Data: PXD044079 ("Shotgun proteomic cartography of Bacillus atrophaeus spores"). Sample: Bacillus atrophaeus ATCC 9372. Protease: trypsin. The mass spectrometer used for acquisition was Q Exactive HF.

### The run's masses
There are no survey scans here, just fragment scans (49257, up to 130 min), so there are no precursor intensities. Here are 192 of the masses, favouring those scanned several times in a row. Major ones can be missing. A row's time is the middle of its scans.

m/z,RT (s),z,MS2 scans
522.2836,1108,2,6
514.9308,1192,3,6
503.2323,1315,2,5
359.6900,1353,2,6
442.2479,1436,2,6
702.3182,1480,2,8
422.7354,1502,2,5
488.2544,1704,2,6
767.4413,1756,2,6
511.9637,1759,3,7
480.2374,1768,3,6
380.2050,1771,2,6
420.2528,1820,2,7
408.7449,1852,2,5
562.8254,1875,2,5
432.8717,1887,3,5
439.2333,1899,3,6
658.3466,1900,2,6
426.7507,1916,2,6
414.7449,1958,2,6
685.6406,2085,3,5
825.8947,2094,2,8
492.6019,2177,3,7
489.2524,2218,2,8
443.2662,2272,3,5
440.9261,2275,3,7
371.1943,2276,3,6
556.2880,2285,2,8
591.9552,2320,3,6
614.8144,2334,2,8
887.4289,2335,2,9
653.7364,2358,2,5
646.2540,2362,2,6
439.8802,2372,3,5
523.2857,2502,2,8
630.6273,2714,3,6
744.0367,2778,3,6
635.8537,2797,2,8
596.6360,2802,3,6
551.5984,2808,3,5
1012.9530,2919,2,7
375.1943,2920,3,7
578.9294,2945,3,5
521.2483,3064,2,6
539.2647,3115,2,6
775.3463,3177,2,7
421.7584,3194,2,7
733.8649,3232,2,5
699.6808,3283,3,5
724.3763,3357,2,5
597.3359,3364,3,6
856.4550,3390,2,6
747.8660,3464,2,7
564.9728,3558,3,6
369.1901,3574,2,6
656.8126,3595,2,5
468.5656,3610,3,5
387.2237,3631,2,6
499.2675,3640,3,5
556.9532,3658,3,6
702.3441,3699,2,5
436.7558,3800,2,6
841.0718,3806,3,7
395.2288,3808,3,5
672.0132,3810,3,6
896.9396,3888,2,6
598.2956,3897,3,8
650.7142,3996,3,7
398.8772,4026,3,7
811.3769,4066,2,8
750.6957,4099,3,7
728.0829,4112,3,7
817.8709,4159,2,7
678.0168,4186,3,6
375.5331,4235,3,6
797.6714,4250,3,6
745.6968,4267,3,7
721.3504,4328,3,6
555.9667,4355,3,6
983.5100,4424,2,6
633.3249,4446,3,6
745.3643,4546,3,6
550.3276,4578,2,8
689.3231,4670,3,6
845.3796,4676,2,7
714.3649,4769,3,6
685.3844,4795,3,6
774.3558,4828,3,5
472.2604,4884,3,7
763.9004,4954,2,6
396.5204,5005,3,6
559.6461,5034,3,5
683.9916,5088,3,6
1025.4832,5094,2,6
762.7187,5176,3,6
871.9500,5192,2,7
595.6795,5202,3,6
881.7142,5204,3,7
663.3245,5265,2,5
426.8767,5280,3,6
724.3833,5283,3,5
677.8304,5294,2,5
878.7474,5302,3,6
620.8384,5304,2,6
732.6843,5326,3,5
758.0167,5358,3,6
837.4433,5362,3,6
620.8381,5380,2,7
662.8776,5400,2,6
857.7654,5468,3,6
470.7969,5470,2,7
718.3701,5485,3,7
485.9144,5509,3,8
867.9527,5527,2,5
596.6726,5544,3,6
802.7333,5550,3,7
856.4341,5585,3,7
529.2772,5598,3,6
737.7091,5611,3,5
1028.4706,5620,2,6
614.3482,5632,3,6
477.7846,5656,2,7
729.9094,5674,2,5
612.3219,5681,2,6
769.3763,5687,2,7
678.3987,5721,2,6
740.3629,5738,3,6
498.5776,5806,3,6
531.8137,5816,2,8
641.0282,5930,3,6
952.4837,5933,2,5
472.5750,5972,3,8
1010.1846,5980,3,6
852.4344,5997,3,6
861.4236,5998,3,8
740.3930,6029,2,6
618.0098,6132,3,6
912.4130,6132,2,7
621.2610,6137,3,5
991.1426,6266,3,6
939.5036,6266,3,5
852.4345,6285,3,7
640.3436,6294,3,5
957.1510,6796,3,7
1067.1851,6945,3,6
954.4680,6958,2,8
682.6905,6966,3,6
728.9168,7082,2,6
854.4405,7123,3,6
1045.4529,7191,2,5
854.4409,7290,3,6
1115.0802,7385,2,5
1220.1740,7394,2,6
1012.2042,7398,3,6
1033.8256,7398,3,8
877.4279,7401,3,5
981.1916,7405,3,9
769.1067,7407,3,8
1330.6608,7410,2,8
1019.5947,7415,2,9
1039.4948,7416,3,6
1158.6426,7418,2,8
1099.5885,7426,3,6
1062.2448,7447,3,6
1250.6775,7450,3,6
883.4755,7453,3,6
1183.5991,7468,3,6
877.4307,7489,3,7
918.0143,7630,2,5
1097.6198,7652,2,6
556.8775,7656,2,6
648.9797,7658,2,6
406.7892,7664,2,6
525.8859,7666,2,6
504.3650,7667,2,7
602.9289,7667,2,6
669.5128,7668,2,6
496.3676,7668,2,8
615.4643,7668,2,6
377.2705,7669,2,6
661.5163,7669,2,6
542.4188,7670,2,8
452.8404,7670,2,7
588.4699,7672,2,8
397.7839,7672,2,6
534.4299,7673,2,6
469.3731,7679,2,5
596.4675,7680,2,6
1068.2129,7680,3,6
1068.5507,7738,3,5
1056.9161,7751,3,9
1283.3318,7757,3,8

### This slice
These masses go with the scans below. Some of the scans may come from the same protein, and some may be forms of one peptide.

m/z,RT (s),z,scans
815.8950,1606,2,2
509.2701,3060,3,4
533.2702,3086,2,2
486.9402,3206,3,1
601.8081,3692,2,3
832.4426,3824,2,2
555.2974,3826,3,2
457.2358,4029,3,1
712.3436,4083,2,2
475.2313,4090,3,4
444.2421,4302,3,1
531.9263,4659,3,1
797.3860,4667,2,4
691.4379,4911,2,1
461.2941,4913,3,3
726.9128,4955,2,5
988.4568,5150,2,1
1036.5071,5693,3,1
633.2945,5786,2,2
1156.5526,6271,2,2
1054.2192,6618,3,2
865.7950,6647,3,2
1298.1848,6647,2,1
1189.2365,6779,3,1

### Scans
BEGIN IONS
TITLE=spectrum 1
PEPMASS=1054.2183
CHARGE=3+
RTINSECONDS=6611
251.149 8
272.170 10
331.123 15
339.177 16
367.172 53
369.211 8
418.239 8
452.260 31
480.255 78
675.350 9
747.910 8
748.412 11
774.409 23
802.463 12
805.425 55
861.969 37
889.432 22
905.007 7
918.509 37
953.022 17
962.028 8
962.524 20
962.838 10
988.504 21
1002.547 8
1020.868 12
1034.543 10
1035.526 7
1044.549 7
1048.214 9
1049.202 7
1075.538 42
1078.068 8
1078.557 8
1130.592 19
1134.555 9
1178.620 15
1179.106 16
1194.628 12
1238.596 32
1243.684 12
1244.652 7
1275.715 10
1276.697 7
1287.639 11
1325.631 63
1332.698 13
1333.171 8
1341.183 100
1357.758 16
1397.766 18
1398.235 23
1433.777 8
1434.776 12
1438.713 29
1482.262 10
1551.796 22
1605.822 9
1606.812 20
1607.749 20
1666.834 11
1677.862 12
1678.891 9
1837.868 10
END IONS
What each peak is: 418.239 y4; 675.350 y6 +QE; 774.409 y7 +V; 889.432 y8 +D; 988.504 y9 +V; 1075.538 y10 +S; 1238.596 y11 +Y; 1325.631 y12 +S; 1438.713 y13 +L; 1551.796 y14 +L; 1666.834 y15 +D; 1178.620 y21^2; 1341.183 y24^2 +PLD; 367.172 b4; 480.255 b5 +L; 805.425 b8 +PLD; 1357.758 b13; 747.910 b14^2 +H; 861.969 b16^2 +DL; 918.509 b17^2 +L; 962.028 b18^2 +S; 1332.698 y24-NH3^2; 953.022 b18-H2O^2; 1034.543 b19-H2O^2; 1078.068 b20-H2O^2; 1078.557 b20-NH3^2; 339.177 a4; 452.260 a5; 1048.214 prec-H2O^3; 251.149 int HL; 748.412 b14^2 13C
Shortlist:
#1 SAAHLPLDRPVSLHDLLSYSVDVQEAATR (confidence 0.99)
Probable second peptide in the scan: TNDVAGDGTTTATVLAQAMIR (2+), giving 331.123 b3; 802.463 y7; 1275.715 y12; 1433.777 y14; 1605.822 y16

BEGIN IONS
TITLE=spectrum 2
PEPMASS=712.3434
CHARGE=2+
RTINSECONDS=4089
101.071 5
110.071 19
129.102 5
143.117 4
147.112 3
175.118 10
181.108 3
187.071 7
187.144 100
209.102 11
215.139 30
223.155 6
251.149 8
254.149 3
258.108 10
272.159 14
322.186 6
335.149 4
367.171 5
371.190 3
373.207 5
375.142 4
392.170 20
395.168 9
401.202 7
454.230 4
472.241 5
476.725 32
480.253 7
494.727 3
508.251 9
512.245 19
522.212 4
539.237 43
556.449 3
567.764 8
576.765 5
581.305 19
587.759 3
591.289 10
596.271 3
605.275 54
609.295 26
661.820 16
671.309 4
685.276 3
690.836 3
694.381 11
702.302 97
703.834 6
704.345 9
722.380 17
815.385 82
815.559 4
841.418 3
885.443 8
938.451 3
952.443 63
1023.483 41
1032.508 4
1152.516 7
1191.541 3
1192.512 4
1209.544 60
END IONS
What each peak is: 175.118 y1 +R; 335.149 y2 +C(+57.02); 392.170 y3 +G; 539.237 y4 +F; 702.302 y5 +Y; 815.385 y6 +L; 952.443 y7 +H; 476.725 y7^2; 1023.483 y8 +A; 512.245 y8^2; 1152.516 y9 +E; 576.765 y9^2; 1209.544 y10 +G; 605.275 y10^2; 661.820 y11^2 +L; 215.139 b2 +TL; 272.159 b3 +G; 401.202 b4 +E; 472.241 b5 +A; 609.295 b6 +H; 722.380 b7 +L; 885.443 b8 +Y; 1032.508 b9 +F; 375.142 y3-NH3; 522.212 y4-NH3; 685.276 y5-NH3; 567.764 y9-H2O^2; 1191.541 y10-H2O; 1192.512 y10-NH3; 596.271 y10-H2O^2; 254.149 b3-H2O; 454.230 b5-H2O; 591.289 b6-H2O; 187.144 a2; 373.207 a4; 581.305 a6; 694.381 a7; 703.834 prec-NH3^2; 181.108 int AH-CO; 187.071 int GE; 209.102 int AH; 223.155 int HL-CO; 251.149 int HL; 258.108 int GEA; 322.186 int AHL; 371.190 int LGEA; 395.168 int GEAH; 110.071 imm(H)
Shortlist:
#1 TLGEAHLYFGC(+57.02)R (confidence 0.99)

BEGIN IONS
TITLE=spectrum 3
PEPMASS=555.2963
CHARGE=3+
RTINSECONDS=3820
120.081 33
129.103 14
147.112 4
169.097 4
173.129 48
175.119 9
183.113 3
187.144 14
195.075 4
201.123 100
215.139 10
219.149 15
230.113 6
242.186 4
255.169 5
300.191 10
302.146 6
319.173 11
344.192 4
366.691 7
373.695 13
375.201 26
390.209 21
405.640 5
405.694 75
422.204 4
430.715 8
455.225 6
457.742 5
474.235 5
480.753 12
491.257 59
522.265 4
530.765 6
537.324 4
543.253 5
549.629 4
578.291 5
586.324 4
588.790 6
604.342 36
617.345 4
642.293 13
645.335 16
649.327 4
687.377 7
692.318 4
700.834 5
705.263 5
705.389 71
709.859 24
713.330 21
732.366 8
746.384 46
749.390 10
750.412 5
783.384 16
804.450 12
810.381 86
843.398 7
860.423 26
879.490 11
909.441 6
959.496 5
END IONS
What each peak is: 175.119 y1 +R; 319.173 y3 +SG; 390.209 y4 +A; 491.257 y5 +T; 604.342 y6 +L; 705.389 y7 +T; 804.450 y8 +V; 617.345 b6; 732.366 b7 +D; 366.691 b7^2; 860.423 b8 +Q; 430.715 b8^2; 959.496 b9 +V; 302.146 y3-NH3; 474.235 y5-NH3; 586.324 y6-H2O; 687.377 y7-H2O; 344.192 y7-H2O^2; 843.398 b8-NH3; 422.204 b8-NH3^2; 522.265 b10-NH3^2; 549.629 prec-NH3^3; 120.081 imm(F)
Shortlist:
#1 FGLKGNDQVTLTASGR (confidence 0.99)
Probable second peptide in the scan: SLVPAGM(+15.99)SFGK (2+), giving 147.112 y1; 201.123 b2; 300.191 b3; 642.293 y6; 713.330 y7; 810.381 y8

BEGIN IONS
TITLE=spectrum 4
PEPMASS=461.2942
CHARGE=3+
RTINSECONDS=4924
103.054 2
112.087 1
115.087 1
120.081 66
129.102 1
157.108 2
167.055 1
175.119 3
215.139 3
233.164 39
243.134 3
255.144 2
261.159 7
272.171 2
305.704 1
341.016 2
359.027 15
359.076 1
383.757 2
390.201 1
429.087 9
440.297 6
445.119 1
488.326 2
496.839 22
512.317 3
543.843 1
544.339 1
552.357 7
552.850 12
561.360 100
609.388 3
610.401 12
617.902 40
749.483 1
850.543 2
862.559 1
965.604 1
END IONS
What each peak is: 175.119 y1 +R; 272.171 y2 +P; 610.401 y5 +PLK; 305.704 y5^2; 383.757 y6^2 +R; 440.297 y7^2 +L; 496.839 y8^2 +L; 561.360 y9^2 +E; 617.902 y10^2 +L; 261.159 b2 +FL; 390.201 b3 +E; 157.108 y1-H2O; 255.144 y2-NH3; 749.483 y6-NH3; 862.559 y7-NH3; 488.326 y8-NH3^2; 552.357 y9-H2O^2; 552.850 y9-NH3^2; 609.388 y10-NH3^2; 233.164 a2; 215.139 int LE-CO; 243.134 int LE; 512.317 int ELLR; 112.087 imm(R-NH3); 120.081 imm(F)
Shortlist:
#1 FLELLRPLKPR (confidence 0.99)

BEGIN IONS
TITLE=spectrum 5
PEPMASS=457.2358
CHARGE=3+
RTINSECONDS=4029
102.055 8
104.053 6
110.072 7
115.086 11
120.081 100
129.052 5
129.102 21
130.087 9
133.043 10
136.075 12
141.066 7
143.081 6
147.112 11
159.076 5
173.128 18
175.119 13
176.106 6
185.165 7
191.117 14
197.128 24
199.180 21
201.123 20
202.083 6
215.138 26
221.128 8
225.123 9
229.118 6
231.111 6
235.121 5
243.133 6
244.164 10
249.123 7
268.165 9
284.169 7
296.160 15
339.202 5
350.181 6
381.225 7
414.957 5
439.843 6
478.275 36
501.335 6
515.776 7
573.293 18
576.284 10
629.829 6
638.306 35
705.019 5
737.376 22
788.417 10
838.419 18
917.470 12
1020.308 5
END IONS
What each peak is: 147.112 y1 +K; 284.169 y2 +H; 381.225 y3 +P; 191.117 y3^2; 478.275 y4 +P; 638.306 y5 +C(+57.02); 737.376 y6 +V; 838.419 y7 +T; 243.133 b2 +EL; 129.102 y1-H2O; 130.087 y1-NH3; 225.123 b2-H2O; 296.160 b3-H2O; 102.055 a1; 215.138 a2; 115.086 int AA-CO; 143.081 int AA; 173.128 int TV-CO; 201.123 int TV; 221.128 int FT-CO; 231.111 int FT-H2O; 249.123 int FT; 110.072 imm(H); 120.081 imm(F); 133.043 imm(C(cam))
Shortlist:
#1 ELAAFTVC(+57.02)PPHK (confidence 0.99)

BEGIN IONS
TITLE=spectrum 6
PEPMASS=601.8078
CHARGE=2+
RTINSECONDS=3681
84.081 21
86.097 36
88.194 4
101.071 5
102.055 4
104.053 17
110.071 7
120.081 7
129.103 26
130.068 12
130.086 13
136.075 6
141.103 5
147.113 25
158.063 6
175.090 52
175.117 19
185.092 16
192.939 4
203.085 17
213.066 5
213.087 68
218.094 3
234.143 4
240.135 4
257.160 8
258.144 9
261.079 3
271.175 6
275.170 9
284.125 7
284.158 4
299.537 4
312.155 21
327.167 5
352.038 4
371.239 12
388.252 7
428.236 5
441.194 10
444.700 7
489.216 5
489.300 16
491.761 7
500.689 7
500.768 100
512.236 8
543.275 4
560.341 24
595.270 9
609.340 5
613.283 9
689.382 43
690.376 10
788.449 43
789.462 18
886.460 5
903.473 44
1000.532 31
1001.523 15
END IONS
What each peak is: 147.113 y1 +K; 275.170 y2 +Q; 388.252 y3 +L; 489.300 y4 +T; 560.341 y5 +A; 689.382 y6 +E; 788.449 y7 +V; 903.473 y8 +D; 1000.532 y9 +P; 500.768 y9^2; 203.085 b2 +MA; 129.103 y1-H2O; 130.086 y1-NH3; 257.160 y2-H2O; 258.144 y2-NH3; 886.460 y8-NH3; 491.761 y9-H2O^2; 175.090 a2; 185.092 int PD-CO; 213.087 int PD; 284.125 int APD; 312.155 int PDV; 441.194 int PDVE; 512.236 int PDVEA; 613.283 int PDVEAT; 84.081 imm(K-NH3); 86.097 imm(L/I); 101.071 imm(Q); 102.055 imm(E); 104.053 imm(M)
Shortlist:
#1 MAPDVEATLQK (confidence 0.99)

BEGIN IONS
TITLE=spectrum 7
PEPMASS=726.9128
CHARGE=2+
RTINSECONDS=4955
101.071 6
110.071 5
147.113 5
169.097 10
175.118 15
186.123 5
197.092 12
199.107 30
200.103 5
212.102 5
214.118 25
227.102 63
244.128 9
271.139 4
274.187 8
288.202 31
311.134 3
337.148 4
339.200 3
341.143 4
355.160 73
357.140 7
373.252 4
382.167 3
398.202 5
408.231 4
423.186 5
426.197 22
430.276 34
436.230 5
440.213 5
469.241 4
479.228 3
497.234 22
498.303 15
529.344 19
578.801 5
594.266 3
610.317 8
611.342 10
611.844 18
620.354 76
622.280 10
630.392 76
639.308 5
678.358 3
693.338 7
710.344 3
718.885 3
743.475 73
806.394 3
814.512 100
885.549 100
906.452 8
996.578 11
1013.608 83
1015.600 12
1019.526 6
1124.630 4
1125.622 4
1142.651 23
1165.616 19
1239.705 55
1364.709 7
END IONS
What each peak is: 175.118 y1 +R; 274.187 y2 +V; 373.252 y3 +V; 430.276 y4 +G; 529.344 y5 +V; 630.392 y6 +T; 743.475 y7 +I; 814.512 y8 +A; 885.549 y9 +A; 1013.608 y10 +Q; 1142.651 y11 +E; 1239.705 y12 +P; 620.354 y12^2; 214.118 b2 +VN; 440.213 b4 +PE; 639.308 b6 +QA; 710.344 b7 +A; 996.578 y10-NH3; 498.303 y10-H2O^2; 1124.630 y11-H2O; 1125.622 y11-NH3; 611.844 y12-NH3^2; 197.092 b2-NH3; 423.186 b4-NH3; 622.280 b6-NH3; 186.123 a2; 199.107 int PE-CO; 200.103 int QA; 212.102 int NP; 227.102 int PE; 271.139 int QAA; 337.148 int PEQ-H2O; 341.143 int NPE; 355.160 int PEQ; 426.197 int PEQA; 497.234 int PEQAA; 610.317 int PEQAAI; 101.071 imm(Q)
Shortlist:
#1 VNPEQAAITVGVVR (confidence 0.99)

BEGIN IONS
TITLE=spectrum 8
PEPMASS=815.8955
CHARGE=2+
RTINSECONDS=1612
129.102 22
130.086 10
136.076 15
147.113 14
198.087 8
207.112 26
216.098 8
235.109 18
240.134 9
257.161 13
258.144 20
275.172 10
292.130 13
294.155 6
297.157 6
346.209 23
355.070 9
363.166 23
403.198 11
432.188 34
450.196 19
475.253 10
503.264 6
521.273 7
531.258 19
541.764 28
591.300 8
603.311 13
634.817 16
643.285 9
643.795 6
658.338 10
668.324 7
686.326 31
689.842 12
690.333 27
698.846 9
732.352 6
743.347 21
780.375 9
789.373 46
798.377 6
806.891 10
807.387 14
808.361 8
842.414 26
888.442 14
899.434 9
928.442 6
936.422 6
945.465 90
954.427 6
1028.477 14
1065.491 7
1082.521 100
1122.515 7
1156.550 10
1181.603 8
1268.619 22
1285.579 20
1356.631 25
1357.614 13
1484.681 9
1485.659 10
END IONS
What each peak is: 147.113 y1 +K; 275.172 y2 +Q; 346.209 y3 +A; 475.253 y4 +E; 603.311 y5 +Q; 732.352 y6 +E; 789.373 y7 +G; 888.442 y8 +V; 945.465 y9 +G; 1082.521 y10 +H; 541.764 y10^2; 1181.603 y11 +V; 591.300 y11^2; 1268.619 y12 +S; 634.817 y12^2; 698.846 y13^2 +Q; 780.375 y14^2 +Y; 235.109 b2 +AY; 363.166 b3 +Q; 450.196 b4 +S; 686.326 b6 +VH; 743.347 b7 +G; 842.414 b8 +V; 899.434 b9 +G; 1028.477 b10 +E; 1156.550 b11 +Q; 1285.579 b12 +E; 1356.631 b13 +A; 1484.681 b14 +Q; 129.102 y1-H2O; 130.086 y1-NH3; 257.161 y2-H2O; 258.144 y2-NH3; 928.442 y9-NH3; 1065.491 y10-NH3; 689.842 y13-H2O^2; 690.333 y13-NH3^2; 432.188 b4-H2O; 531.258 b5-H2O; 668.324 b6-H2O; 207.112 a2; 806.891 prec-H2O^2; 807.387 prec-NH3^2; 198.087 int QS-H2O; 216.098 int QS; 292.130 int YQ; 294.155 int VHG; 136.076 imm(Y)
Shortlist:
#1 AYQSVHGVGEQEAQK (confidence 0.99)

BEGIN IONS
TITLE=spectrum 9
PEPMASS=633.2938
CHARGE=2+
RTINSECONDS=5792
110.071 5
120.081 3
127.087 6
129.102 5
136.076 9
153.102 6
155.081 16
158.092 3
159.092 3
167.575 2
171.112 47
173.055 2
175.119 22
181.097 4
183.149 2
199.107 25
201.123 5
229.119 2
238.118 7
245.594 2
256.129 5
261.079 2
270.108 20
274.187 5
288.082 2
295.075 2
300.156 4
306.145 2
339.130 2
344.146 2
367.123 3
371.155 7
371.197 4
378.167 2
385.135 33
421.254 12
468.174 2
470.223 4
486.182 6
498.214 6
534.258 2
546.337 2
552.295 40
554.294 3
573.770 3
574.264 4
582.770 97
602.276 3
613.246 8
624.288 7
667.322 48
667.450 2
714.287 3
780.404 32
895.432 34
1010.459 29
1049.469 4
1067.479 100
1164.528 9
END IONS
What each peak is: 175.119 y1 +R; 274.187 y2 +V; 421.254 y3 +F; 552.295 y4 +M; 667.322 y5 +D; 780.404 y6 +I; 895.432 y7 +D; 1010.459 y8 +D; 1067.479 y9 +G; 1164.528 y10 +P; 582.770 y10^2; 199.107 b2 +TP; 256.129 b3 +G; 371.155 b4 +D; 486.182 b5 +D; 714.287 b7 +ID; 158.092 y1-NH3; 1049.469 y9-H2O; 573.770 y10-H2O^2; 181.097 b2-H2O; 238.118 b3-H2O; 468.174 b5-H2O; 171.112 a2; 624.288 prec-H2O^2; 127.087 int PG-CO; 155.081 int PG; 173.055 int GD; 201.123 int DI-CO; 229.119 int DI; 270.108 int PGD; 288.082 int GDD; 344.146 int DDI; 385.135 int PGDD; 613.246 int PGDDID; 120.081 imm(F)
Shortlist:
#1 TPGDDIDMFVR (confidence 0.99)

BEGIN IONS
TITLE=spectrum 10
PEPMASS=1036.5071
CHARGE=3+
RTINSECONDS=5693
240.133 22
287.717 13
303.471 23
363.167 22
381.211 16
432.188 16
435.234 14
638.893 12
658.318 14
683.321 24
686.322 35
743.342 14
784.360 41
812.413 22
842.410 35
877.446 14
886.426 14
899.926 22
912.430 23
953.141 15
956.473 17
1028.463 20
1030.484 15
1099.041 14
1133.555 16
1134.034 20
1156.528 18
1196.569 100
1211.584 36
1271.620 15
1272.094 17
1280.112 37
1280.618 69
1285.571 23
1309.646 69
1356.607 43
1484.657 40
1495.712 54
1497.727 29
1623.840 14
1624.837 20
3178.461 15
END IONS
Relative to scan 8, this peptide measures about 1476.72 Da heavier. The peaks in common include scan 8's b6, b7, b8, b10, b11, b12, b13 and b14. Moved by the same mass, divided by the ion's charge: that scan's y1 to 1623.840 (y14 here), y10^2 to 1280.112 (y23^2 here).
What each peak is: 381.211 y3 +YAK; 683.321 y6 +NGM; 784.360 y7 +T; 912.430 y8 +Q; 1196.569 y11 +GNL; 1309.646 y12 +L; 1495.712 y13 +W; 1623.840 y14 +K; 812.413 y14^2; 1133.555 y20^2; 1211.584 y22^2 +GV; 1280.112 y23^2 +H; 363.167 b3 +AYQ; 686.322 b6 +SVH; 743.342 b7 +G; 842.410 b8 +V; 1028.463 b10 +GE; 1156.528 b11 +Q; 1285.571 b12 +E; 1356.607 b13 +A; 1484.657 b14 +Q; 899.926 b16^2 +KW; 956.473 b17^2 +L; 1271.620 y23-NH3^2; 432.188 b4-H2O; 1030.484 prec-H2O^3; 1280.618 y23^2 13C; 1624.837 y14 13C
Shortlist:
#1 AYQSVHGVGEQEAQKWLGNLQTNGMYAK (confidence 0.99)

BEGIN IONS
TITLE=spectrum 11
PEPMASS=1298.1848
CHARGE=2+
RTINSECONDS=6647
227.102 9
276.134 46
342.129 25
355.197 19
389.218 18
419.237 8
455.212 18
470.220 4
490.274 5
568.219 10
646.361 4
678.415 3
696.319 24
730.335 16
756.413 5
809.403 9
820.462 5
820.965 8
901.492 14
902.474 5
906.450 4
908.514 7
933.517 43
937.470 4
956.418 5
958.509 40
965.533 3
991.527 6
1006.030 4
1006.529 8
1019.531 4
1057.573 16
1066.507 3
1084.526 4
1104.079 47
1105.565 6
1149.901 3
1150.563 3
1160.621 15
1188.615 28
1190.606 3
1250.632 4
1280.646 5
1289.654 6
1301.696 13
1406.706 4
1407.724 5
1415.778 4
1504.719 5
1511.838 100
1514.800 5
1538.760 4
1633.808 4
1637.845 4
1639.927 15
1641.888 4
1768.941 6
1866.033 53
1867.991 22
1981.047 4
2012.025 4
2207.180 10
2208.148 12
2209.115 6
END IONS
What each peak is: 419.237 y3 +PFR; 490.274 y4 +A; 646.361 y6 +GV; 901.492 y9 +PGT; 958.509 y10 +G; 1057.573 y11 +V; 1188.615 y12 +M; 1301.696 y13 +I; 1511.838 y15 +PI; 756.413 y15^2; 1639.927 y16 +K; 820.462 y16^2; 1866.033 y18 +PE; 933.517 y18^2; 1981.047 y19 +D; 2207.180 y21 +PE; 1104.079 y21^2; 1160.621 y22^2 +L; 276.134 b2 +FQ; 389.218 b3 +L; 730.335 b6 +PED; 956.418 b8 +PE; 1084.526 b9 +K; 1407.724 b12 +PII; 1637.845 b14 +MV; 1066.507 b9-H2O; 1289.654 prec-NH3^2; 227.102 int PE; 342.129 int PED; 355.197 int PEK; 455.212 int LPED; 470.220 int DPEK; 568.219 int PEDPE; 678.415 int PEKPII; 696.319 int PEDPEK; 820.965 y16^2 13C
Shortlist:
#1 FQLPEDPEKPIIMVGPGTGVAPFR (confidence 0.99)

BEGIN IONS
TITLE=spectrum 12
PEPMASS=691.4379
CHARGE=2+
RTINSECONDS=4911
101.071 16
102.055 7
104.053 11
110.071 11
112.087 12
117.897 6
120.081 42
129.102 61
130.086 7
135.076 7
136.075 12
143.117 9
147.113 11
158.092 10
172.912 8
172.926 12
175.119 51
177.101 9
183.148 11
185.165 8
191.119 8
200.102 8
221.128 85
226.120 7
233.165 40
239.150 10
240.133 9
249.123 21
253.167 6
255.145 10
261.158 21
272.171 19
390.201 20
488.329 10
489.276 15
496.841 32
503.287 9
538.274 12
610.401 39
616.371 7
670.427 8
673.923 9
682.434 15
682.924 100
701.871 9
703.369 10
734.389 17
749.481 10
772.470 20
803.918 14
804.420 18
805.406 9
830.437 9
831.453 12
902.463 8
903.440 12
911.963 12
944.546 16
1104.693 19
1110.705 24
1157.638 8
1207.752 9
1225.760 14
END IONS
The same neutral mass as scan 4, at another charge and at about the same time. The peaks in common include scan 4's b2, b3, y1, y2, y5 and y8^2.
What each peak is: 175.119 y1 +R; 272.171 y2 +P; 610.401 y5 +PLK; 496.841 y8^2 +LLR; 261.158 b2 +FL; 390.201 b3 +E; 503.287 b4 +L; 616.371 b5 +L; 772.470 b6 +R; 1110.705 b9 +PLK; 1207.752 b10 +P; 158.092 y1-NH3; 255.145 y2-NH3; 749.481 y6-NH3; 488.329 y8-NH3^2; 1104.693 y9-NH3; 233.165 a2; 682.434 prec-H2O^2; 682.924 prec-NH3^2; 102.055 imm(E); 112.087 imm(R-NH3); 120.081 imm(F)
Shortlist:
#1 FLELLRPLKPR (confidence 0.99)

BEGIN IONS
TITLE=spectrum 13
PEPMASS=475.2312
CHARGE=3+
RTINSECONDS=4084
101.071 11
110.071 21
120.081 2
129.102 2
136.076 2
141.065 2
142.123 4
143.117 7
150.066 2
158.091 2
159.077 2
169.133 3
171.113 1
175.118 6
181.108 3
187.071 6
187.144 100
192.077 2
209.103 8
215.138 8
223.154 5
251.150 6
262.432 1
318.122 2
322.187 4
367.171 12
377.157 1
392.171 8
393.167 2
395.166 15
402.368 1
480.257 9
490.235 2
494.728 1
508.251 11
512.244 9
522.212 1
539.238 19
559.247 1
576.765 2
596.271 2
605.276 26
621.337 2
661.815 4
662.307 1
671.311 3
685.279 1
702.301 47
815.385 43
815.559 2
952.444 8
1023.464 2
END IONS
The same neutral mass as scan 2, in a different charge state and at about the same time. Shared peaks include scan 2's y4, y5, y6, y7, y8^2, y9^2, y10^2 and y11^2.
What each peak is: 175.118 y1 +R; 392.171 y3 +GC(+57.02); 539.238 y4 +F; 702.301 y5 +Y; 815.385 y6 +L; 952.444 y7 +H; 512.244 y8^2 +A; 576.765 y9^2 +E; 605.276 y10^2 +G; 661.815 y11^2 +L; 215.138 b2 +TL; 158.091 y1-NH3; 318.122 y2-NH3; 522.212 y4-NH3; 685.279 y5-NH3; 596.271 y10-H2O^2; 187.144 a2; 143.117 int LG-CO; 159.077 int GE-CO; 171.113 int LG; 181.108 int AH-CO; 187.071 int GE; 209.103 int AH; 223.154 int HL-CO; 251.150 int HL; 322.187 int AHL; 395.166 int GEAH; 110.071 imm(H); 120.081 imm(F); 136.076 imm(Y)
Shortlist:
#1 TLGEAHLYFGC(+57.02)R (confidence 0.99)

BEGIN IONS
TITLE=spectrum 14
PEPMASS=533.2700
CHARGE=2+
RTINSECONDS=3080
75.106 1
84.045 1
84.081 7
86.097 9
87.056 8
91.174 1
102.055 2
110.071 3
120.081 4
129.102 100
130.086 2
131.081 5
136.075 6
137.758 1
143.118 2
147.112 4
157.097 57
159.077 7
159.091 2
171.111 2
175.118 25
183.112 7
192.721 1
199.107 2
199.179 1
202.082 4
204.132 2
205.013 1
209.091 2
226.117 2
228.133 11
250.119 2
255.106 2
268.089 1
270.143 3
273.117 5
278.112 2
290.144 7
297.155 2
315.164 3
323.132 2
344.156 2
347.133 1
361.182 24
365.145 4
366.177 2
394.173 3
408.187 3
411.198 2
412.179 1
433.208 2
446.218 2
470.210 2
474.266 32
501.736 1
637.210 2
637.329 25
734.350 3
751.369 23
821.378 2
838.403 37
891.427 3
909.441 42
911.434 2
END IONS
What each peak is: 175.118 y1 +R; 290.144 y2 +D; 361.182 y3 +A; 474.266 y4 +L; 637.329 y5 +Y; 751.369 y6 +N; 838.403 y7 +S; 909.441 y8 +A; 157.097 b2 +GV; 228.133 b3 +A; 315.164 b4 +S; 891.427 b9; 273.117 y2-NH3; 344.156 y3-NH3; 734.350 y6-NH3; 821.378 y7-NH3; 446.218 y8-H2O^2; 297.155 b4-H2O; 411.198 b5-H2O; 412.179 b5-NH3; 129.102 a2; 131.081 int AS-CO; 143.118 int VA-CO; 159.077 int AS; 171.111 int VA; 202.082 int SN; 250.119 int NY-CO; 278.112 int NY; 347.133 int SNY-H2O; 365.145 int SNY; 86.097 imm(L/I); 87.056 imm(N); 136.075 imm(Y)
Shortlist:
#1 GVASNYLADR (confidence 0.99)

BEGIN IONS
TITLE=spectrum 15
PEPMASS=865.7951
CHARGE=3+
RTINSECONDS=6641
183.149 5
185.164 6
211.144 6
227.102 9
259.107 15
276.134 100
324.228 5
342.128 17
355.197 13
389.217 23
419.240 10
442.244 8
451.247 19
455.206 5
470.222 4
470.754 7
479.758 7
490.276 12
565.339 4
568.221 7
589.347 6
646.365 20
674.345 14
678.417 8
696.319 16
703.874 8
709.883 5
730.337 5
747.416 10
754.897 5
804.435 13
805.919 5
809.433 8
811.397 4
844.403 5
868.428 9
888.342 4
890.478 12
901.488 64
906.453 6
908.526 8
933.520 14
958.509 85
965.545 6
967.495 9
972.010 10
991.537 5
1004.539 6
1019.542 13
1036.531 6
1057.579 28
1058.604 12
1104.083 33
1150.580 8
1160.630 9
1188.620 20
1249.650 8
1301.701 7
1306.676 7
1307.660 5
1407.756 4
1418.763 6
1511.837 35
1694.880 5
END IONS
Same neutral mass as scan 11, at another charge and at about the same time. Recurring here: that scan's y10, y11, y12, y13, y15, y18^2, y21^2 and y22^2.
What each peak is: 419.240 y3 +PFR; 490.276 y4 +A; 589.347 y5 +V; 646.365 y6 +G; 747.416 y7 +T; 804.435 y8 +G; 901.488 y9 +P; 451.247 y9^2; 958.509 y10 +G; 479.758 y10^2; 1057.579 y11 +V; 1188.620 y12 +M; 1301.701 y13 +I; 1511.837 y15 +PI; 933.520 y18^2 +PEK; 1104.083 y21^2 +PED; 1160.630 y22^2 +L; 276.134 b2 +FQ; 389.217 b3 +L; 730.337 b6 +PED; 1407.756 b12; 1694.880 b15 +MVG; 442.244 y9-H2O^2; 470.754 y10-H2O^2; 259.107 b2-NH3; 183.149 int LP-CO; 211.144 int LP; 227.102 int PE; 324.228 int PII; 342.128 int PED; 355.197 int PEK; 470.222 int DPEK; 568.221 int PEDPE; 678.417 int PEKPII; 696.319 int PEDPEK
Shortlist:
#1 FQLPEDPEKPIIMVGPGTGVAPFR (confidence 0.99)
Probable second peptide in the scan: VLETPDHVLPLFGLVVGHPANTSGK (3+), giving 674.345 y7; 868.428 y9; 967.495 y10; 1004.539 b9; 1418.763 b13

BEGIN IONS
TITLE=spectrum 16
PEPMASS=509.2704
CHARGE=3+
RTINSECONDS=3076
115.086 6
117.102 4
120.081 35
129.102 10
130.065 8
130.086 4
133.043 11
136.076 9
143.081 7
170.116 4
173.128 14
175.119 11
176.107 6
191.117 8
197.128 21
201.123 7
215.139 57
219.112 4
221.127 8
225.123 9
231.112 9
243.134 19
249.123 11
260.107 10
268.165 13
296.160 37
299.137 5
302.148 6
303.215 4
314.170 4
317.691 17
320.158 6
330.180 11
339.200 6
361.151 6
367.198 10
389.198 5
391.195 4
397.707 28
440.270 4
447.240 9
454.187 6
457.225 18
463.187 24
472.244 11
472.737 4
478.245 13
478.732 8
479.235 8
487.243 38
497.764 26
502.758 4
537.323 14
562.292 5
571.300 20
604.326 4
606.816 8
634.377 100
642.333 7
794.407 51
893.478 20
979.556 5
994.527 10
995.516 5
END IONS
Compared with scan 5, the neutral mass is about 156.10 Da heavier. Recurring here: that scan's b2. Shifted by that mass: that scan's y1 to 303.215 (y2 here), y2 to 440.270 (y3 here), y3 to 537.323 (y4 here), y4 to 634.377 (y5 here), y5 to 794.407 (y6 here).
What each peak is: 175.119 y1 +R; 303.215 y2 +K; 440.270 y3 +H; 537.323 y4 +P; 634.377 y5 +P; 317.691 y5^2; 794.407 y6 +C(+57.02); 397.707 y6^2; 893.478 y7 +V; 447.240 y7^2; 994.527 y8 +T; 497.764 y8^2; 571.300 y9^2 +F; 606.816 y10^2 +A; 642.333 y11^2 +A; 243.134 b2 +EL; 314.170 b3 +A; 389.198 y6-NH3^2; 562.292 y9-H2O^2; 225.123 b2-H2O; 296.160 b3-H2O; 367.198 b4-H2O; 215.139 a2; 115.086 int AA-CO; 143.081 int AA; 173.128 int TV-CO; 191.117 int AF-CO; 201.123 int TV; 219.112 int AF; 221.127 int FT-CO; 231.112 int FT-H2O; 249.123 int FT; 260.107 int VC(+57.02); 302.148 int AFT-H2O; 320.158 int AFT; 361.151 int TVC(+57.02); 391.195 int AAFT; 120.081 imm(F); 133.043 imm(C(cam))
Shortlist:
#1 ELAAFTVC(+57.02)PPHKR (confidence 0.99)

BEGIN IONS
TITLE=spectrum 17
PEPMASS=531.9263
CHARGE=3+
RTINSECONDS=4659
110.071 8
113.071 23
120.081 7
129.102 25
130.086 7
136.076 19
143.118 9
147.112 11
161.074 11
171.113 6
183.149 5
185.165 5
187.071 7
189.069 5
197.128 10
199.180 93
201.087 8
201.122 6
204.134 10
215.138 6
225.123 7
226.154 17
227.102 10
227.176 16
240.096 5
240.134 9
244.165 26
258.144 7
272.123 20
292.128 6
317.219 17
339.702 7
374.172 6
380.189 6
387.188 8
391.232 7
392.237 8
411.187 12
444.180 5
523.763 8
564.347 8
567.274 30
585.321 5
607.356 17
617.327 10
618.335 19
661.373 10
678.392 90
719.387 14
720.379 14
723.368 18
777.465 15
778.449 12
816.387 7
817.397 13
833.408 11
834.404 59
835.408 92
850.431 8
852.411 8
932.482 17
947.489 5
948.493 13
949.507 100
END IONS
What each peak is: 147.112 y1 +K; 567.274 y4 +YQE; 723.368 y6 +GV; 852.411 y7 +E; 129.102 y1-H2O; 130.086 y1-NH3; 258.144 y2-H2O; 387.188 y3-NH3; 834.404 y7-H2O; 225.123 b2-H2O; 411.187 b4-H2O; 215.138 a2; 136.076 imm(Y)
Shortlist:
#1 ELEGLAEEGVYQEK (confidence 0.90)

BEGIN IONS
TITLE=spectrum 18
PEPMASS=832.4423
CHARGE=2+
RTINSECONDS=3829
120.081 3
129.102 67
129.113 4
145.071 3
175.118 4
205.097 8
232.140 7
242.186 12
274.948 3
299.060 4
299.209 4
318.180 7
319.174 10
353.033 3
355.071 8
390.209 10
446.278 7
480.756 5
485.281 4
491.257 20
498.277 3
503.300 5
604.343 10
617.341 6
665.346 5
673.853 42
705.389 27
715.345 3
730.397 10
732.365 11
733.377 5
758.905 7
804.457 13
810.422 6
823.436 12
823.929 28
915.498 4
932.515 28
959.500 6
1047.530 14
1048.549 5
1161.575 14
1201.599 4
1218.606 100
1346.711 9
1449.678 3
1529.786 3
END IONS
The same neutral mass as scan 3, in a different charge state and at about the same time. Recurring here: scan 3's b9, y1, y3, y4, y5, y6, y7 and y8.
What each peak is: 175.118 y1 +R; 232.140 y2 +G; 319.174 y3 +S; 390.209 y4 +A; 491.257 y5 +T; 604.343 y6 +L; 705.389 y7 +T; 804.457 y8 +V; 932.515 y9 +Q; 1047.530 y10 +D; 1161.575 y11 +N; 1218.606 y12 +G; 1346.711 y13 +K; 673.853 y13^2; 730.397 y14^2 +L; 758.905 y15^2 +G; 205.097 b2 +FG; 318.180 b3 +L; 446.278 b4 +K; 503.300 b5 +G; 617.341 b6 +N; 732.365 b7 +D; 959.500 b9 +QV; 915.498 y9-NH3; 665.346 y13-NH3^2; 485.281 b5-H2O; 715.345 b7-NH3; 823.436 prec-H2O^2; 823.929 prec-NH3^2; 242.186 int LK; 299.209 int GLK; 120.081 imm(F); 129.113 imm(R)
Shortlist:
#1 FGLKGNDQVTLTASGR (confidence 0.99)

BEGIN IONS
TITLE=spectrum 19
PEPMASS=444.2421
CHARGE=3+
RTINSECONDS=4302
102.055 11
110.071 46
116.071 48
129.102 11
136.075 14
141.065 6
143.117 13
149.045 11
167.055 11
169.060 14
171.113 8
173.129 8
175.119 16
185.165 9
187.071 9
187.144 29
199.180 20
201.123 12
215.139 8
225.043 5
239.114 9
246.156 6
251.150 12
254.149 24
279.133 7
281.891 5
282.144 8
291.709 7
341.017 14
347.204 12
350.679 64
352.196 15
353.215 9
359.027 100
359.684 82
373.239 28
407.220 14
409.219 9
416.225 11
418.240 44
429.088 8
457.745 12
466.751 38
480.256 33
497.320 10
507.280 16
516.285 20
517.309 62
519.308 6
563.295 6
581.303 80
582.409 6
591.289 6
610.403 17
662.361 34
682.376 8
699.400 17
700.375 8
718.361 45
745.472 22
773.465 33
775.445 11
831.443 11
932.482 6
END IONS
What each peak is: 175.119 y1 +R; 409.219 y3 +FS; 480.256 y4 +A; 581.303 y5 +T; 718.361 y6 +H; 359.684 y6^2; 831.443 y7 +L; 416.225 y7^2; 466.751 y8^2 +T; 516.285 y9^2 +V; 187.071 b2 +EG; 563.295 y5-H2O; 350.679 y6-H2O^2; 407.220 y7-H2O^2; 457.745 y8-H2O^2; 507.280 y9-H2O^2; 169.060 b2-H2O; 282.144 b3-H2O; 102.055 a1; 143.117 int GI-CO; 171.113 int GI; 173.129 int VT-CO; 187.144 int TL-CO; 201.123 int VT; 215.139 int TL; 239.114 int HT; 251.150 int LH; 352.196 int TLH; 110.071 imm(H)
Shortlist:
#1 EGIVTLHTAFSR (confidence 0.99)
Probable second peptide in the scan: TKLLNEIVATAR (3+), giving 246.156 y2; 347.204 y3; 418.240 y4; 517.309 y5; 699.400 b6

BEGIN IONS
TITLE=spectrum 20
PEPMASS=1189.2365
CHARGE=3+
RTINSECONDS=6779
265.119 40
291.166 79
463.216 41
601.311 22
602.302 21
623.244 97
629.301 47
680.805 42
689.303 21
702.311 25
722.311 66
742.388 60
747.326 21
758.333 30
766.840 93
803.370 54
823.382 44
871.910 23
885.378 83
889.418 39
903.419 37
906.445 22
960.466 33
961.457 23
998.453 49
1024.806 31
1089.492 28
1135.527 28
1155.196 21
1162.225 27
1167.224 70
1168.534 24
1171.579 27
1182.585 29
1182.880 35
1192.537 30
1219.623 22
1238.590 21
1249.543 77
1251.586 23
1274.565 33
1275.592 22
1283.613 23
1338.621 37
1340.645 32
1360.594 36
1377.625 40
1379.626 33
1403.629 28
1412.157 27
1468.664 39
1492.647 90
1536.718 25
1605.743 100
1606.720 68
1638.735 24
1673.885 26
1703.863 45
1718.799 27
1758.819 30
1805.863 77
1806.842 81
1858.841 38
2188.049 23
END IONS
What each peak is: 291.166 y3 +GSK; 463.216 y5 +GD; 623.244 y6 +C(+57.02); 722.311 y7 +V; 885.378 y8 +Y; 998.453 y9 +L; 1135.527 y10 +H; 1192.537 y11 +G; 1249.543 y12 +G; 1377.625 y13 +Q; 689.303 y13^2; 1492.647 y14 +D; 1605.743 y15 +L; 803.370 y15^2; 1718.799 y16 +I; 1805.863 y17 +S; 903.419 y17^2; 1536.718 y28^2; 265.119 b2 +TY; 629.301 b5 +VQH; 742.388 b6 +L; 889.418 b7 +M(+15.99); 960.466 b8 +A; 1089.492 b9 +E; 1274.565 b11 +NA; 1403.629 b12 +E; 702.311 b12^2; 766.840 b13^2 +E; 823.382 b14^2 +L; 1758.819 b15 +I; 1283.613 b23^2; 1360.594 y13-NH3; 680.805 y13-NH3^2; 1468.664 b13-CH4SO; 758.333 b13-NH3^2; 601.311 a5; 1167.224 prec-CH4SO^3; 1182.880 prec-NH3^3
Shortlist:
#1 TYVQHLM(+15.99)AENAEELISILDQGGHLYVC(+57.02)GDGSK as its M+2 isotope (confidence 0.99)

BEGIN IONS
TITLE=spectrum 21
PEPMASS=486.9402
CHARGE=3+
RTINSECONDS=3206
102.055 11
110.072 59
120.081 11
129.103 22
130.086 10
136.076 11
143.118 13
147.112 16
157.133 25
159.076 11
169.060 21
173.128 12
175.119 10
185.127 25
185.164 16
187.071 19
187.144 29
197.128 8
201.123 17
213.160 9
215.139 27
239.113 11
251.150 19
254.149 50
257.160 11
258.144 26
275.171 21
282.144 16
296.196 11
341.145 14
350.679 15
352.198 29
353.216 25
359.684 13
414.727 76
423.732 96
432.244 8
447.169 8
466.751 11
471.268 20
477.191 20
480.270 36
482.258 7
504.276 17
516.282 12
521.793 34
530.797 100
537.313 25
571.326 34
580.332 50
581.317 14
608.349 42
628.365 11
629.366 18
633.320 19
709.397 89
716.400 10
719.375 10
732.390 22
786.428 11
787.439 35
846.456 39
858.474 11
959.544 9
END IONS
Against scan 19, this peptide measures about 128.09 Da heavier. Shared peaks include scan 19's b2. Shifted by that mass, divided by the ion's charge: that scan's y3 to 537.313 (y4 here), y4 to 608.349 (y5 here), y5 to 709.397 (y6 here), y6 to 846.456 (y7 here), y6^2 to 423.732 (y7^2 here).
What each peak is: 147.112 y1 +K; 537.313 y4 +FSR; 608.349 y5 +A; 709.397 y6 +T; 846.456 y7 +H; 423.732 y7^2; 959.544 y8 +L; 480.270 y8^2; 530.797 y9^2 +T; 580.332 y10^2 +V; 187.071 b2 +EG; 129.103 y1-H2O; 130.086 y1-NH3; 414.727 y7-H2O^2; 471.268 y8-H2O^2; 521.793 y9-H2O^2; 571.326 y10-H2O^2; 628.365 y11-NH3^2; 169.060 b2-H2O; 282.144 b3-H2O; 482.258 b5-H2O; 102.055 a1; 159.076 a2; 173.128 int VT-CO; 185.164 int IV-CO; 187.144 int TL-CO; 197.128 int TL-H2O; 201.123 int VT; 213.160 int IV; 215.139 int TL; 239.113 int HT; 251.150 int LH; 352.198 int TLH; 110.072 imm(H); 120.081 imm(F)
Shortlist:
#1 EGIVTLHTAFSRK (confidence 0.99)

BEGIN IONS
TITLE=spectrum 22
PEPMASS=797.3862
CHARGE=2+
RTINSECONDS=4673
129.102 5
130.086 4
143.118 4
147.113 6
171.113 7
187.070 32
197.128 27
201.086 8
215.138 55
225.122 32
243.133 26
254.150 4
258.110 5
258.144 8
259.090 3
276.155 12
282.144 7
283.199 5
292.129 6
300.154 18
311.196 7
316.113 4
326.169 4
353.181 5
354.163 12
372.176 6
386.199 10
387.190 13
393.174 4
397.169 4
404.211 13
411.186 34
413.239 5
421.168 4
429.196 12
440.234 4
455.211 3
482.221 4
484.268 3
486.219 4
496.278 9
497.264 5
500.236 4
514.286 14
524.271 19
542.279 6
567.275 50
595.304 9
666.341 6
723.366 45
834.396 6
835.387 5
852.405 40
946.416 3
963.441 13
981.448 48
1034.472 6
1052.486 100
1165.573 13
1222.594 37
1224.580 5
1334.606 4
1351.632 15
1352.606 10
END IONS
Same neutral mass as scan 17, at another charge and at about the same time. The peaks in common include that scan's y1, y4, y6 and y7.
What each peak is: 147.113 y1 +K; 276.155 y2 +E; 404.211 y3 +Q; 567.275 y4 +Y; 666.341 y5 +V; 723.366 y6 +G; 852.405 y7 +E; 981.448 y8 +E; 1052.486 y9 +A; 1165.573 y10 +L; 1222.594 y11 +G; 1351.632 y12 +E; 243.133 b2 +EL; 372.176 b3 +E; 429.196 b4 +G; 542.279 b5 +L; 129.102 y1-H2O; 130.086 y1-NH3; 258.144 y2-H2O; 386.199 y3-H2O; 387.190 y3-NH3; 834.396 y7-H2O; 835.387 y7-NH3; 963.441 y8-H2O; 482.221 y8-H2O^2; 1034.472 y9-H2O; 1334.606 y12-NH3; 225.122 b2-H2O; 354.163 b3-H2O; 411.186 b4-H2O; 524.271 b5-H2O; 595.304 b6-H2O; 215.138 a2; 514.286 a5; 143.118 int GL-CO; 171.113 int GL; 187.070 int EG; 201.086 int AE; 258.110 int QE; 259.090 int EE; 282.144 int LEG-H2O; 292.129 int YQ; 300.154 int LEG; 316.113 int EEG; 413.239 int LEGL; 421.168 int YQE
Shortlist:
#1 ELEGLAEEGVYQEK (confidence 0.99)

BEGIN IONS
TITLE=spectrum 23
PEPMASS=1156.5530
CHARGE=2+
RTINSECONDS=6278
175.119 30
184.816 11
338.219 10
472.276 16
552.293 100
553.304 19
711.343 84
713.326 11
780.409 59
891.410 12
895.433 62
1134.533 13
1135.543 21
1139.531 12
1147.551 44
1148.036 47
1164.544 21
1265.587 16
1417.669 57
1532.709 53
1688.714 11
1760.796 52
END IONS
Against scan 9, the neutral mass is about 1046.52 Da heavier. Recurring here: that scan's y1, y4, y6, y7 and y10. Moved by the same mass: scan 9's b4 to 1417.669 (b14 here), b5 to 1532.709 (b15 here), b7 to 1760.796 (b17 here).
What each peak is: 175.119 y1 +R; 552.293 y4 +MFV; 780.409 y6 +ID; 895.433 y7 +D; 1164.544 y10 +PGD; 1265.587 y11 +T; 711.343 y12^2 +R; 891.410 b9; 1417.669 b14; 1532.709 b15 +D; 1760.796 b17 +ID; 1147.551 prec-H2O^2; 1148.036 prec-NH3^2
Shortlist:
#1 GVASNYLADRTPGDDIDMFVR (confidence 0.90)

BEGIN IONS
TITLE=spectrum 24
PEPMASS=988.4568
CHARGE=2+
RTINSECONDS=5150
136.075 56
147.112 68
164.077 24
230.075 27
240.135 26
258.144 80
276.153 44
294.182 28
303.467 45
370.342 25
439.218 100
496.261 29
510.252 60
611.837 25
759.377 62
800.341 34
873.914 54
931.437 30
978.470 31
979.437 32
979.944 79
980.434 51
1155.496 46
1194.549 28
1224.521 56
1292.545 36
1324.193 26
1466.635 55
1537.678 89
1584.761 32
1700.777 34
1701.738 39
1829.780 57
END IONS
What each peak is: 147.112 y1 +K; 276.153 y2 +E; 439.218 y3 +Y; 510.252 y4 +A; 759.377 y12^2; 873.914 y14^2 +ND; 931.437 y15^2 +D; 230.075 b2 +ND; 1224.521 b10; 1466.635 b12 +LE; 1537.678 b13 +A; 1829.780 b15 +YE; 258.144 y2-H2O; 979.437 prec-H2O^2; 979.944 prec-NH3^2; 136.075 imm(Y)
Shortlist:
#1 NDNDFIYRGELEAYEK (confidence 0.99)

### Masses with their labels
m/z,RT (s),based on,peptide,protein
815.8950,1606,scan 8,AYQSVHGVGEQEAQK,Bifunctional cytochrome P450/NADPH--P450 reductase (A0ABN3Z921)
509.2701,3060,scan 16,ELAAFTVC(+57.02)PPHKR,Bifunctional cytochrome P450/NADPH--P450 reductase (A0ABN3Z921)
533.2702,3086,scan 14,GVASNYLADR,Bifunctional cytochrome P450/NADPH--P450 reductase (A0ABN3Z921)
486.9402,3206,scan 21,EGIVTLHTAFSRK,Bifunctional cytochrome P450/NADPH--P450 reductase (A0ABN3Z921)
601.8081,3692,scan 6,MAPDVEATLQK,Bifunctional cytochrome P450/NADPH--P450 reductase (A0ABN3Z921)
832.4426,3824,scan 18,FGLKGNDQVTLTASGR,Bifunctional cytochrome P450/NADPH--P450 reductase (A0ABN3Z921)
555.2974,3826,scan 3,FGLKGNDQVTLTASGR,Bifunctional cytochrome P450/NADPH--P450 reductase (A0ABN3Z921)
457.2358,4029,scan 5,ELAAFTVC(+57.02)PPHK,Bifunctional cytochrome P450/NADPH--P450 reductase (A0ABN3Z921)
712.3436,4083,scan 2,TLGEAHLYFGC(+57.02)R,Bifunctional cytochrome P450/NADPH--P450 reductase (A0ABN3Z921)
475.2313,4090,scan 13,TLGEAHLYFGC(+57.02)R,Bifunctional cytochrome P450/NADPH--P450 reductase (A0ABN3Z921)
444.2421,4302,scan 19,EGIVTLHTAFSR,Bifunctional cytochrome P450/NADPH--P450 reductase (A0ABN3Z921)
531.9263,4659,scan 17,ELEGLAEEGVYQEK,Bifunctional cytochrome P450/NADPH--P450 reductase (A0ABN3Z921)
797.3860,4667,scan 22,ELEGLAEEGVYQEK,Bifunctional cytochrome P450/NADPH--P450 reductase (A0ABN3Z921)
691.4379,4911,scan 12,FLELLRPLKPR,Bifunctional cytochrome P450/NADPH--P450 reductase (A0ABN3Z921)
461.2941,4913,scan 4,FLELLRPLKPR,Bifunctional cytochrome P450/NADPH--P450 reductase (A0ABN3Z921)
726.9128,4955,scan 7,VNPEQAAITVGVVR,Bifunctional cytochrome P450/NADPH--P450 reductase (A0ABN3Z921)
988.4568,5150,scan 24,NDNDFIYRGELEAYEK,Bifunctional cytochrome P450/NADPH--P450 reductase (A0ABN3Z921)
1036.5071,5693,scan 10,AYQSVHGVGEQEAQKWLGNLQTNGMYAK,Bifunctional cytochrome P450/NADPH--P450 reductase (A0ABN3Z921)
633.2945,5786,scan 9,TPGDDIDMFVR,Bifunctional cytochrome P450/NADPH--P450 reductase (A0ABN3Z921)
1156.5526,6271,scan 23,GVASNYLADRTPGDDIDMFVR,Bifunctional cytochrome P450/NADPH--P450 reductase (A0ABN3Z921)
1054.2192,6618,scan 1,SAAHLPLDRPVSLHDLLSYSVDVQEAATR,Bifunctional cytochrome P450/NADPH--P450 reductase (A0ABN3Z921)
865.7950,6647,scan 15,FQLPEDPEKPIIMVGPGTGVAPFR,Bifunctional cytochrome P450/NADPH--P450 reductase (A0ABN3Z921)
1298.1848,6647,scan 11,FQLPEDPEKPIIMVGPGTGVAPFR,Bifunctional cytochrome P450/NADPH--P450 reductase (A0ABN3Z921)
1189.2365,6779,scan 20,TYVQHLM(+15.99)AENAEELISILDQGGHLYVC(+57.02)GDGSK as its M+2 isotope,Bifunctional cytochrome P450/NADPH--P450 reductase (A0ABN3Z921)

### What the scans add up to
- Scans 1, 2, 3, 4, 5, 6, 7, 8, 9, 10, 11, 12, 13, 14, 15, 16, 17, 18, 19, 20, 21, 22, 23 and 24: 19 peptides of Bifunctional cytochrome P450/NADPH--P450 reductase (BATR1942_01195, A0ABN3Z921). These scans cover residues 730-774, 779-805, 830-840, 850-863, 875-895, 901-924, 939-979 and 985-1055 of its 1061 residues.